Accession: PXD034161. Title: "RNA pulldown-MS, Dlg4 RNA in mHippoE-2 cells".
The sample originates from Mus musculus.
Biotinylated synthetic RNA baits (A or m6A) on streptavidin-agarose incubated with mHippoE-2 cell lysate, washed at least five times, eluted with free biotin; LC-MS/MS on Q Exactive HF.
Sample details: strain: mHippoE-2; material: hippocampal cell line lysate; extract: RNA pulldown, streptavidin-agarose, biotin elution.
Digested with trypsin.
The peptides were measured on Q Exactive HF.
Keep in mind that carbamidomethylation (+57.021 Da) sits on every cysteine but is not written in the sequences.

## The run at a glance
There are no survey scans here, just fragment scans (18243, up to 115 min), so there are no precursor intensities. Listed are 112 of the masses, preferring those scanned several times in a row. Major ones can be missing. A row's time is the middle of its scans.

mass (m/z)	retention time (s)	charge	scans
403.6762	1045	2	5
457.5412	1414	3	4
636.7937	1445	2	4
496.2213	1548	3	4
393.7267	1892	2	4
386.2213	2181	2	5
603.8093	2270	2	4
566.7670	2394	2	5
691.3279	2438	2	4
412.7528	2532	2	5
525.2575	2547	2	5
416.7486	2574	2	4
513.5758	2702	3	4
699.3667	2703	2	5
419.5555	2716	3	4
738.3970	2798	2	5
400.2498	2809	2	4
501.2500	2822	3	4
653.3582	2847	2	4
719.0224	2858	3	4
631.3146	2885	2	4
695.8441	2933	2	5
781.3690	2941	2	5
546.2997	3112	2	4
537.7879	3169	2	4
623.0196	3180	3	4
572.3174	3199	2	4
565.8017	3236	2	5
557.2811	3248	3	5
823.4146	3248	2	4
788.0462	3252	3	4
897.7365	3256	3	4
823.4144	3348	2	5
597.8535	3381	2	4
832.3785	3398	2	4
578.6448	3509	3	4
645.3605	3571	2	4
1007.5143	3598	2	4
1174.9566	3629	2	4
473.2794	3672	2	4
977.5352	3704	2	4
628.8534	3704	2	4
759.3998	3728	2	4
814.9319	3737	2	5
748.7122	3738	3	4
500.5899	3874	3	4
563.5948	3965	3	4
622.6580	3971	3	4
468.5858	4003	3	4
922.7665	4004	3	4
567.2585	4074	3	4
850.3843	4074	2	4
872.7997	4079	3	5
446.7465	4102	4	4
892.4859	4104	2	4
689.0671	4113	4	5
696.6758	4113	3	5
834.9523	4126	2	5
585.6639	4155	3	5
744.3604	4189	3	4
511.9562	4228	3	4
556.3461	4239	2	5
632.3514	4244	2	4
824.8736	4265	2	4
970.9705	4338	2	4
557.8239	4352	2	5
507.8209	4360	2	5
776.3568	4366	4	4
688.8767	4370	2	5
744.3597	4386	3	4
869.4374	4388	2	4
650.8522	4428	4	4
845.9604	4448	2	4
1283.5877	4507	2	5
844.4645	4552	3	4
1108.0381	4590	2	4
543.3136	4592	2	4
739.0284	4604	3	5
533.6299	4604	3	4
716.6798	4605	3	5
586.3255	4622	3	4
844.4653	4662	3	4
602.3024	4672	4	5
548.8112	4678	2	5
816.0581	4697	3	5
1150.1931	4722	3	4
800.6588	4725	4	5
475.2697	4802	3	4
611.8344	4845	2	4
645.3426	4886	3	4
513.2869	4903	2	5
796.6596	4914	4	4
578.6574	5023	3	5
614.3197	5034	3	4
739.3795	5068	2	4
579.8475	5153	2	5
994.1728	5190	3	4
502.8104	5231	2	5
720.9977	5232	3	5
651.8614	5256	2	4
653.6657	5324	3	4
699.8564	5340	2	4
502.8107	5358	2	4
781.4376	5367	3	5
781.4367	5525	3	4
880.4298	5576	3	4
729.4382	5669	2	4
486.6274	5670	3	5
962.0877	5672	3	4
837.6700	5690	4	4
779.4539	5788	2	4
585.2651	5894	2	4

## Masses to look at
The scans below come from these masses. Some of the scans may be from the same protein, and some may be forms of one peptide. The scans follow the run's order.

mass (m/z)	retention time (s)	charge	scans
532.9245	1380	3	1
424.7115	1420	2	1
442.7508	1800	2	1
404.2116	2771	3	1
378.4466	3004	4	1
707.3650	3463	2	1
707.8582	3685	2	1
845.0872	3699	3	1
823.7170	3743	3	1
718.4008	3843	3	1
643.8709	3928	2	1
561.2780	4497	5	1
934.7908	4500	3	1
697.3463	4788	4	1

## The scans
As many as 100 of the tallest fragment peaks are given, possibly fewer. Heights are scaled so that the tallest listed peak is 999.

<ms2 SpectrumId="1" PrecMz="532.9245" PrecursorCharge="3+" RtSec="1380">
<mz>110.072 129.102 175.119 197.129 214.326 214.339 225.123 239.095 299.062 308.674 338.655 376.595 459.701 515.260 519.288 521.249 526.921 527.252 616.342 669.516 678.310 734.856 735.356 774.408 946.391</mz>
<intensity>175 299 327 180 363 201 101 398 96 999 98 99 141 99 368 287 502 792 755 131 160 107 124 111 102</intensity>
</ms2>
Leading candidate: QLEEHGEGTPSKER - 0.90
Labelled peaks: 175.119 y1 | 519.288 y4 | 616.342 y5 | 308.674 y5^2+ | 774.408 y7 | 678.310 y12^2+ | 734.856 y13^2+ | 225.123 b2-17 | 338.655 b6-18^2+ | 526.921 precursor-18^3+ | 527.252 precursor-17^3+ | 110.072 imm. H | 735.356 y13^2+ 13C

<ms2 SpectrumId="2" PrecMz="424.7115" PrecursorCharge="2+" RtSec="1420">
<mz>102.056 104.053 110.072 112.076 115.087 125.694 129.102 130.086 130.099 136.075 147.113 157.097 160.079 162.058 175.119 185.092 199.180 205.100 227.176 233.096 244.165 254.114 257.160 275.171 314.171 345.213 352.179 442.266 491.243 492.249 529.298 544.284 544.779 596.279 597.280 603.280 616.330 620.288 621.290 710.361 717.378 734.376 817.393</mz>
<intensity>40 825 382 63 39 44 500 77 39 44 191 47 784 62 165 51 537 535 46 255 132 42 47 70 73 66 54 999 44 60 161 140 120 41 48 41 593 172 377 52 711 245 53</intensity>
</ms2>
Leading candidate: MTSSPPTK - 0.99
Labelled peaks: 147.113 y1 | 345.213 y3 | 442.266 y4 | 529.298 y5 | 616.330 y6 | 717.378 y7 | 233.096 b2 | 129.102 y1-18 | 130.086 y1-17 | 205.100 a2 | 157.097 internal-SP-28 | 185.092 internal-SP | 104.053 imm. M

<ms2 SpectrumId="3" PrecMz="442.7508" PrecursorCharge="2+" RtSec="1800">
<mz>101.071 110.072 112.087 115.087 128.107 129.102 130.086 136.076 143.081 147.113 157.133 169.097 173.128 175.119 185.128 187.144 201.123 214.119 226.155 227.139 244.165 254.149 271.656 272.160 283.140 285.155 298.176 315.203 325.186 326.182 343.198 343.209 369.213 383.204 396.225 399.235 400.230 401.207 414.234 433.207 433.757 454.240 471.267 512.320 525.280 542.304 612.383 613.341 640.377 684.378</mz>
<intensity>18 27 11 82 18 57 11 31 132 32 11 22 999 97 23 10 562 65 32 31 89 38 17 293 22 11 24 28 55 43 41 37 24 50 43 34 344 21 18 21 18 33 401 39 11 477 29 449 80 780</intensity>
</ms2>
Leading candidate: SLAAAAGPAR - 0.99
Labelled peaks: 175.119 y1 | 343.209 y3 | 400.230 y4 | 471.267 y5 | 542.304 y6 | 271.656 y6^2+ | 613.341 y7 | 684.378 y8 | 399.235 y9^2+ | 201.123 b2 | 272.160 b3 | 343.198 b4 | 414.234 b5 | 326.182 y3-17 | 383.204 y4-17 | 454.240 y5-17 | 525.280 y6-17 | 254.149 b3-18 | 325.186 b4-18 | 396.225 b5-18 | 173.128 a2 | 244.165 a3 | 315.203 a4 | 115.087 internal-AA-28 | 143.081 internal-AA | 157.133 internal-LA-28 | 169.097 internal-PA | 185.128 internal-LA | 214.119 internal-AAA | 285.155 internal-AAAA | 112.087 imm. R-17

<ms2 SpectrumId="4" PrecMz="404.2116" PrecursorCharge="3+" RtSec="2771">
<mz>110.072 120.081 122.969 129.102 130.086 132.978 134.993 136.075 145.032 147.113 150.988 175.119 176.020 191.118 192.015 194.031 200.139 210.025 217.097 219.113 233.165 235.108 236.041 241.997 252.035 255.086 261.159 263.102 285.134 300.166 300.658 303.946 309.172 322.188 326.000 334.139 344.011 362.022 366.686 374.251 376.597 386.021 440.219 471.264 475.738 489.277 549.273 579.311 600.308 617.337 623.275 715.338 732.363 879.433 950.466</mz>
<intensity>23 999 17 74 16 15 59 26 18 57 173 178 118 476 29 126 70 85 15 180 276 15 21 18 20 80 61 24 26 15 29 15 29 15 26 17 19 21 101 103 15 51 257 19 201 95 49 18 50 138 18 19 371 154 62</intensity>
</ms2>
Leading candidate: IFAFDQDAKR - 0.99
Labelled peaks: 175.119 y1 | 374.251 y3 | 489.277 y4 | 617.337 y5 | 309.172 y5^2+ | 732.363 y6 | 366.686 y6^2+ | 879.433 y7 | 440.219 y7^2+ | 950.466 y8 | 475.738 y8^2+ | 549.273 y9^2+ | 261.159 b2 | 471.264 y4-18 | 600.308 y5-17 | 300.166 y5-18^2+ | 300.658 y5-17^2+ | 715.338 y6-17 | 233.165 a2 | 191.118 internal-FA-28 | 200.139 internal-AK | 219.113 internal-FA | 235.108 internal-FD-28 | 263.102 internal-FD | 334.139 internal-AFD | 120.081 imm. F

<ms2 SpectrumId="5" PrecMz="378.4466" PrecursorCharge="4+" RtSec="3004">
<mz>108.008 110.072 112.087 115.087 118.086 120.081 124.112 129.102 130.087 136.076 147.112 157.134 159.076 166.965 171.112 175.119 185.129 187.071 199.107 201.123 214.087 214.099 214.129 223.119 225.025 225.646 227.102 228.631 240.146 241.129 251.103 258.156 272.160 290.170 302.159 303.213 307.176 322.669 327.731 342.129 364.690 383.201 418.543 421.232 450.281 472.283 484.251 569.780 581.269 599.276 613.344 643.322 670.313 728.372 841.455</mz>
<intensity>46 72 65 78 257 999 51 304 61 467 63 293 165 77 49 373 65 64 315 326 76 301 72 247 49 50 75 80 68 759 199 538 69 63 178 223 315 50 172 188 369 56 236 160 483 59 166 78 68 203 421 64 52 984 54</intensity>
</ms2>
Leading candidate: TRPEDAIDYFKR - 0.99
Labelled peaks: 175.119 y1 | 303.213 y2 | 450.281 y3 | 225.646 y3^2+ | 613.344 y4 | 307.176 y4^2+ | 728.372 y5 | 364.690 y5^2+ | 841.455 y6 | 421.232 y6^2+ | 418.543 y10^3+ | 258.156 b2 | 484.251 b4 | 599.276 b5 | 670.313 b6 | 569.780 y9-18^2+ | 240.146 b2-18 | 241.129 b2-17 | 581.269 b5-18 | 383.201 b7-18^2+ | 157.134 internal-AI-28 | 159.076 internal-DA-28 | 185.129 internal-AI | 187.071 internal-DA | 199.107 internal-PE-28 | 227.102 internal-PE | 342.129 internal-PED | 112.087 imm. R-17 | 120.081 imm. F | 136.076 imm. Y

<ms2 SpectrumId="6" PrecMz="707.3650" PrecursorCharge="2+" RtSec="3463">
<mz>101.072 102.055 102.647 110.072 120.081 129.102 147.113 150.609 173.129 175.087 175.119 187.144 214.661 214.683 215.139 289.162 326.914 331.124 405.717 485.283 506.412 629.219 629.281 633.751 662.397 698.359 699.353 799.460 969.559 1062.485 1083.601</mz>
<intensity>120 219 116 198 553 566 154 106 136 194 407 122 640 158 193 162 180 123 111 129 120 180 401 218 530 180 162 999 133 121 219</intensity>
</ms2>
Leading candidate: NSENGIHFLLNR - 0.99
Labelled peaks: 175.119 y1 | 289.162 y2 | 662.397 y5 | 799.460 y6 | 969.559 y8 | 485.283 y8^2+ | 1083.601 y9 | 331.124 b3 | 698.359 precursor-18^2+ | 102.055 imm. E | 110.072 imm. H | 120.081 imm. F

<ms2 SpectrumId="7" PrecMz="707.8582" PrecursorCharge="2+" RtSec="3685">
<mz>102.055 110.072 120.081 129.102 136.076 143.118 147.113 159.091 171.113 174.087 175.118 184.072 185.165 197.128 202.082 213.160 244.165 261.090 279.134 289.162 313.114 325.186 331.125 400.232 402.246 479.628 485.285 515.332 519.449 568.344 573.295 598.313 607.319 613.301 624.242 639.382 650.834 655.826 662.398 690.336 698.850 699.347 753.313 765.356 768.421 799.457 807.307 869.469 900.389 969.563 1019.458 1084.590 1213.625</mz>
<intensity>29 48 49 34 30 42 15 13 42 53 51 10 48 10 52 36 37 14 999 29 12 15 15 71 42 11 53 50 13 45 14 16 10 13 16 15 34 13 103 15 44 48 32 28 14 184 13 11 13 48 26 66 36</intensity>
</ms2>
Relative to scan 6, this peptide measures about 0.99 Da heavier. Recurring here: that scan's b3, y1, y2, y5, y6, y8 and y8^2+. Shifted by that mass: scan 6's y9 to 1084.590.
Leading candidate: NSEN[+0.9840]GIHFLLNR - 0.99
Labelled peaks: 175.118 y1 | 289.162 y2 | 402.246 y3 | 515.332 y4 | 662.398 y5 | 799.457 y6 | 400.232 y6^2+ | 969.563 y8 | 485.285 y8^2+ | 1084.590 y9 | 1213.625 y10 | 607.319 y10^2+ | 650.834 y11^2+ | 202.082 b2 | 331.125 b3 | 753.313 b7 | 900.389 b8 | 598.313 y10-18^2+ | 184.072 b2-18 | 313.114 b3-18 | 174.087 a2 | 698.850 precursor-18^2+ | 699.347 precursor-17^2+ | 143.118 internal-GI-28 | 171.113 internal-GI | 102.055 imm. E | 110.072 imm. H | 120.081 imm. F

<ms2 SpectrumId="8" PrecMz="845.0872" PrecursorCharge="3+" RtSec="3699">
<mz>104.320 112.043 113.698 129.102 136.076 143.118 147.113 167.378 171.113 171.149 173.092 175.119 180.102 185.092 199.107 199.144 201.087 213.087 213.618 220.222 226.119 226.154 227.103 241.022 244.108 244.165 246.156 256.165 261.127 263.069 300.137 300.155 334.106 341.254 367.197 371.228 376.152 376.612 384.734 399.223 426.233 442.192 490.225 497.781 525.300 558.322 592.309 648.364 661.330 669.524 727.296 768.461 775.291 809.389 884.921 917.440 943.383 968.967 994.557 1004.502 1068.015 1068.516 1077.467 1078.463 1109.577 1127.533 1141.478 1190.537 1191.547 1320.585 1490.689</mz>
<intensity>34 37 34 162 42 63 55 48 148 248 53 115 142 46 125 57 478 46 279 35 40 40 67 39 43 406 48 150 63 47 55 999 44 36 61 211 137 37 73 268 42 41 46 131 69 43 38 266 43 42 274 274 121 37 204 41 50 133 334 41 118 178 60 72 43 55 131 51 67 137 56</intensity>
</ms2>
Leading candidate: AEVVPTPAPQTDAM[+15.9949]DPEPLSQVPK - 0.90
Labelled peaks: 147.113 y1 | 244.165 y2 | 558.322 y5 | 768.461 y7 | 384.734 y7^2+ | 994.557 y9 | 497.781 y9^2+ | 1109.577 y10 | 884.921 y16^2+ | 968.967 y18^2+ | 1068.015 y20^2+ | 201.087 b2 | 300.155 b3 | 399.223 b4 | 129.102 y1-18 | 226.154 y2-18 | 173.092 a2 | 371.228 a4 | 171.113 internal-PT-28 | 171.149 internal-VV-28 | 185.092 internal-DP-28 | 199.107 internal-PT | 199.144 internal-VV | 213.087 internal-DP | 226.119 internal-PQ | 227.103 internal-PE | 263.069 internal-M[+15.9949]D | 334.106 internal-DAM[+15.9949] | 367.197 internal-PTPA | 426.233 internal-PLSQ | 442.192 internal-PQTD | 525.300 internal-PLSQV | 592.309 internal-PTPAPQ | 1068.516 y20^2+ 13C

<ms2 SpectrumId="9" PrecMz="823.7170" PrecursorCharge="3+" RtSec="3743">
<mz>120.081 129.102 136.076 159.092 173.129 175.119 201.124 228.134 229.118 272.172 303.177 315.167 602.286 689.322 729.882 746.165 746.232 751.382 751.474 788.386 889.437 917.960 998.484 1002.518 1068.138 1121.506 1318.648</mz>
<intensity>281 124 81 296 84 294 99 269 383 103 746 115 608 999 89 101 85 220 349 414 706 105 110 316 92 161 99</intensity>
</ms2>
Leading candidate: AGVSCCELAEKDFLTVSPSDQR - 0.90
Labelled peaks: 175.119 y1 | 303.177 y2 | 602.286 y5 | 689.322 y6 | 788.386 y7 | 889.437 y8 | 1002.518 y9 | 917.960 y16^2+ | 1121.506 y19^2+ | 228.134 b3 | 315.167 b4 | 173.129 internal-TV-28 | 201.124 internal-TV | 120.081 imm. F

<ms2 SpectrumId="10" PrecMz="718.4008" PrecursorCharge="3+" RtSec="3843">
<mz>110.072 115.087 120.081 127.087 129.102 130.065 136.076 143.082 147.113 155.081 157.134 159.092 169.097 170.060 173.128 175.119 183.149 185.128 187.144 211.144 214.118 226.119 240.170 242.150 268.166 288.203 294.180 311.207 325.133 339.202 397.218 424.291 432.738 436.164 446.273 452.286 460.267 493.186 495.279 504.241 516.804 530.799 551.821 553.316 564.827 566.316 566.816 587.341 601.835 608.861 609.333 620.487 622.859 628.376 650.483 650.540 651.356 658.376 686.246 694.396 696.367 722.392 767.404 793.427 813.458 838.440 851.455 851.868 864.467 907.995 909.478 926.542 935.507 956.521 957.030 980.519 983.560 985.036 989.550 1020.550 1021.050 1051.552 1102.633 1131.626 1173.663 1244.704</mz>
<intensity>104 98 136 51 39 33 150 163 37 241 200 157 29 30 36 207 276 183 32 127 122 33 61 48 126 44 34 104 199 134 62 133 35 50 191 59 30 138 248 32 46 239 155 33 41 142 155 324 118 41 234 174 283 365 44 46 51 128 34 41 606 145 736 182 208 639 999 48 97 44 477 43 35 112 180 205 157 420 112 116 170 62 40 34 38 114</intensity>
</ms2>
Leading candidate: LAGPIPARPSAAAAAAASYSALR - 0.99
Labelled peaks: 175.119 y1 | 288.203 y2 | 446.273 y4 | 609.333 y5 | 696.367 y6 | 767.404 y7 | 838.440 y8 | 909.478 y9 | 980.519 y10 | 1051.552 y11 | 851.455 y18^2+ | 907.995 y19^2+ | 956.521 y20^2+ | 985.036 y21^2+ | 1020.550 y22^2+ | 185.128 b2 | 242.150 b3 | 339.202 b4 | 452.286 b5 | 1102.633 b12 | 551.821 b12^2+ | 1173.663 b13 | 587.341 b13^2+ | 1244.704 b14 | 622.859 b14^2+ | 658.376 b15^2+ | 157.134 a2 | 311.207 a4 | 424.291 a5 | 115.087 internal-AA-28 | 127.087 internal-GP-28 | 143.082 internal-AA | 155.081 internal-GP | 169.097 internal-PA | 183.149 internal-PI-28 | 211.144 internal-PI | 214.118 internal-AAA | 226.119 internal-AGP | 268.166 internal-GPI | 136.076 imm. Y | 957.030 y20^2+ 13C | 1021.050 y22^2+ 13C

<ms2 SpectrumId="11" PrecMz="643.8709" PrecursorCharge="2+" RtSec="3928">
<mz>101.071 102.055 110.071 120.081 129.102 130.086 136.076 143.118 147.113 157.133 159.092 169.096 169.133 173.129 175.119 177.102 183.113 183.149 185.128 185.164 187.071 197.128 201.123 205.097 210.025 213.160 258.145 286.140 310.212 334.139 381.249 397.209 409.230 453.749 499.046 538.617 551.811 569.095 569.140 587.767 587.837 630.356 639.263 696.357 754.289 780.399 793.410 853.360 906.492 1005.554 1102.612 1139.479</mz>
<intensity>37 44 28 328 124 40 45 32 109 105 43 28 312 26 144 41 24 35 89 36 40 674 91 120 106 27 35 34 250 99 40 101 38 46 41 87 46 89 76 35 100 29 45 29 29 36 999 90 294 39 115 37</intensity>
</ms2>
Leading candidate: LAPVLPTWPHR - 0.99
Labelled peaks: 175.119 y1 | 409.230 y3 | 696.357 y5 | 793.410 y6 | 397.209 y6^2+ | 906.492 y7 | 453.749 y7^2+ | 1005.554 y8 | 1102.612 y9 | 551.811 y9^2+ | 185.128 b2 | 381.249 b4 | 157.133 a2 | 310.212 internal-PVL | 110.071 imm. H | 159.092 imm. W

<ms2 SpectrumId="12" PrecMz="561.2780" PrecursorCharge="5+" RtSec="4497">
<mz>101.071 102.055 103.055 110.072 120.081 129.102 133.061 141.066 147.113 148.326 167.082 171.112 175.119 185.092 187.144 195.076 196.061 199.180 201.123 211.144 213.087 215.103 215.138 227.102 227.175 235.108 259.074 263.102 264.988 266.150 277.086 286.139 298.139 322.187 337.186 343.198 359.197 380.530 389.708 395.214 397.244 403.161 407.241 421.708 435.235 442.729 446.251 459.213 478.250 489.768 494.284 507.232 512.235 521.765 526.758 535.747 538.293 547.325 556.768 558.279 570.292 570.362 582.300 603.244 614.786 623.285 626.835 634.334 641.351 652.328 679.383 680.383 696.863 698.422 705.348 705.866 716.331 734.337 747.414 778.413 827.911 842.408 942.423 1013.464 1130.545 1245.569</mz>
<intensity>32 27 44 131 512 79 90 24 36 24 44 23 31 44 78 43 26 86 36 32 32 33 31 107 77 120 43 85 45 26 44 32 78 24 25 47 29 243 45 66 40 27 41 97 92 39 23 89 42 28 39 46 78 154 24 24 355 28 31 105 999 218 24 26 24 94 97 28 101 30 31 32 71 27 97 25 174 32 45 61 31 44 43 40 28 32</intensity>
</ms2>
Leading candidate: EM[+15.9949]SEKLPEAVDFGTLPSLHFVHM[+15.9949]R - 0.99
Labelled peaks: 175.119 y1 | 459.213 y3 | 558.279 y4 | 705.348 y5 | 842.408 y6 | 421.708 y6^2+ | 478.250 y7^2+ | 521.765 y8^2+ | 570.292 y9^2+ | 380.530 y9^3+ | 626.835 y10^2+ | 705.866 y12^2+ | 277.086 b2 | 734.337 b6 | 1130.545 b10 | 1245.569 b11 | 623.285 b11^2+ | 395.214 y3-64 | 494.284 y4-64 | 641.351 y5-64 | 778.413 y6-64 | 389.708 y6-64^2+ | 446.251 y7-64^2+ | 489.768 y8-64^2+ | 538.293 y9-64^2+ | 696.863 y12-18^2+ | 827.911 y14-18^2+ | 213.087 b2-64 | 259.074 b2-18 | 603.244 b5-18 | 716.331 b6-18 | 942.423 b8-18 | 1013.464 b9-18 | 507.232 b9-18^2+ | 556.768 b10-18^2+ | 102.055 a1 | 167.082 internal-PS-18 | 171.112 internal-AV | 185.092 internal-PS | 187.144 internal-TL-28 | 201.123 internal-SL | 211.144 internal-LP | 215.103 internal-VD | 215.138 internal-TL | 227.102 internal-PE | 235.108 internal-DF-28 | 263.102 internal-DF | 286.139 internal-AVD | 298.139 internal-PEA | 435.235 internal-PSLH | 512.235 internal-PEAVD | 582.300 internal-PSLHF | 110.072 imm. H | 120.081 imm. F

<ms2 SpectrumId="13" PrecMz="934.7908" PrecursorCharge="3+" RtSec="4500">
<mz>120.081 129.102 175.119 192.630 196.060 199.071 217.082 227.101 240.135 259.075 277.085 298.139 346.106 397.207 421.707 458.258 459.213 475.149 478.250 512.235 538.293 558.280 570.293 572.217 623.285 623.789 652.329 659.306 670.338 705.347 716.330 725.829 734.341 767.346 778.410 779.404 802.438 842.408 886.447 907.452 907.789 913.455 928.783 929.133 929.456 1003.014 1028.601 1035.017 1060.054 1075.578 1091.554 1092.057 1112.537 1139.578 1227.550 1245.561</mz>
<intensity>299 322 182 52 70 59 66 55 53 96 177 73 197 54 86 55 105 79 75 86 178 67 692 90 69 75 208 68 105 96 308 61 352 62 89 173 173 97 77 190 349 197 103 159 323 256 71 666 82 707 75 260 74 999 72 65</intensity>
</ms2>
Same neutral mass as scan 12, in a different charge state and at about the same time. Shared peaks include scan 12's y1, y3, y4, y5, y6, y6^2+, y7^2+ and y9^2+.
Leading candidate: EM[+15.9949]SEKLPEAVDFGTLPSLHFVHM[+15.9949]R - 0.99
Labelled peaks: 175.119 y1 | 459.213 y3 | 558.280 y4 | 705.347 y5 | 842.408 y6 | 421.707 y6^2+ | 478.250 y7^2+ | 1139.578 y9 | 570.293 y9^2+ | 779.404 y13^2+ | 886.447 y15^2+ | 1035.017 y18^2+ | 1091.554 y19^2+ | 277.085 b2 | 734.341 b6 | 1245.561 b11 | 623.285 b11^2+ | 778.410 y6-64 | 1075.578 y9-64 | 538.293 y9-64^2+ | 913.455 y16-17^2+ | 1003.014 y18-64^2+ | 259.075 b2-18 | 346.106 b3-18 | 475.149 b4-18 | 670.338 b6-64 | 716.330 b6-18 | 1112.537 b10-18 | 1227.550 b11-18 | 767.346 b14-17^2+ | 928.783 precursor-18^3+ | 199.071 internal-SE-18 | 217.082 internal-SE | 227.101 internal-PE | 298.139 internal-PEA | 397.207 internal-PEAV | 458.258 internal-SEKL | 512.235 internal-PEAVD | 659.306 internal-PEAVDF | 120.081 imm. F | 623.789 b11^2+ 13C

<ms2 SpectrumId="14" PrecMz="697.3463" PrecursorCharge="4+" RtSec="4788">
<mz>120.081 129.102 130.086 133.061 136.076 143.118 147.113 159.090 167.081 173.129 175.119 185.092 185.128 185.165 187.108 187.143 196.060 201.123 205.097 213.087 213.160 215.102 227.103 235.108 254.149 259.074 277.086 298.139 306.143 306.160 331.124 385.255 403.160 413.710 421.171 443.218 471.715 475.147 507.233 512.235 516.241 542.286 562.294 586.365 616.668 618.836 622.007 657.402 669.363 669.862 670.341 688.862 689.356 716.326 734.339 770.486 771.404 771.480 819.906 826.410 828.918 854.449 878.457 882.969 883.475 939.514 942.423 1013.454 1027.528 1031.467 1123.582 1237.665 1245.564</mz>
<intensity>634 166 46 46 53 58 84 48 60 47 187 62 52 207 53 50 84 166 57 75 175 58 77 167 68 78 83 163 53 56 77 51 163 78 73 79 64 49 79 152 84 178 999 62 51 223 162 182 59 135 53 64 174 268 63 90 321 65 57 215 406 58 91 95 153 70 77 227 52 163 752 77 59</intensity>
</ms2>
Relative to scan 13, this peptide measures about 15.99 Da lighter. The peaks in common include scan 13's b2, b6, b11 and y1. Moved by the same mass, divided by the ion's charge: that scan's y3 to 443.218, y4 to 542.286, y5 to 689.356, y6 to 826.410, y6^2+ to 413.710.
Leading candidate: EM[+15.9949]SEKLPEAVDFGTLPSLHFVHMR - 0.99
Labelled peaks: 175.119 y1 | 306.160 y2 | 443.218 y3 | 542.286 y4 | 689.356 y5 | 826.410 y6 | 413.710 y6^2+ | 1123.582 y9 | 562.294 y9^2+ | 618.836 y10^2+ | 669.363 y11^2+ | 771.404 y13^2+ | 828.918 y14^2+ | 878.457 y15^2+ | 277.086 b2 | 734.339 b6 | 1031.467 b9 | 516.241 b9^2+ | 1245.564 b11 | 688.862 y12-18^2+ | 819.906 y14-18^2+ | 213.087 b2-64 | 259.074 b2-18 | 475.147 b4-18 | 670.341 b6-64 | 716.326 b6-18 | 942.423 b8-18 | 471.715 b8-18^2+ | 1013.454 b9-18 | 507.233 b9-18^2+ | 167.081 internal-PS-18 | 173.129 internal-SL-28 | 185.092 internal-PS | 187.108 internal-VD-28 | 201.123 internal-SL | 205.097 internal-FG | 215.102 internal-VD | 227.103 internal-PE | 298.139 internal-PEA | 306.143 internal-FGT | 421.171 internal-DFGT | 512.235 internal-PEAVD | 120.081 imm. F

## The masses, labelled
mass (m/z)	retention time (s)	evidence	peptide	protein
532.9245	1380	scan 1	QLEEHGEGTPSKER	Nsun5
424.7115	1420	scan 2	MTSSPPTK	Grsf1
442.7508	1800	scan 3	SLAAAAGPAR	Grsf1
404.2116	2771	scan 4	IFAFDQDAKR	Nsun5
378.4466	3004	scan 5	TRPEDAIDYFKR	Nsun5
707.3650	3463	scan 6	NSENGIHFLLNR	Grsf1
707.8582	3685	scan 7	NSEN[+0.9840]GIHFLLNR	Grsf1
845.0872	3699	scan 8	AEVVPTPAPQTDAM[+15.9949]DPEPLSQVPK	Nsun5
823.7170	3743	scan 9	AGVSCCELAEKDFLTVSPSDQR	Nsun5
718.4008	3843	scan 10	LAGPIPARPSAAAAAAASYSALR	Grsf1
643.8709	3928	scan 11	LAPVLPTWPHR	Nsun5
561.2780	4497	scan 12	EM[+15.9949]SEKLPEAVDFGTLPSLHFVHM[+15.9949]R	Grsf1
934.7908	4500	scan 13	EM[+15.9949]SEKLPEAVDFGTLPSLHFVHM[+15.9949]R	Grsf1
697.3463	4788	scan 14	EM[+15.9949]SEKLPEAVDFGTLPSLHFVHMR	Grsf1

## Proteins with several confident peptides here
- Scans 1, 4, 5, 8, 9 and 11: 6 peptides of 28S rRNA (cytosine-C(5))-methyltransferase (Nsun5, Q8K4F6). These scans cover residues 145-156, 254-263, 274-295, 317-330, 383-393 and 425-448 of its 465 residues.
- Scans 2, 3, 6, 7, 10, 12, 13 and 14: 5 peptides of G-rich sequence factor 1 (Grsf1, Q8C5Q4). These scans cover residues 76-98, 105-114, 176-187, 340-347 and 382-405 of its 479 residues.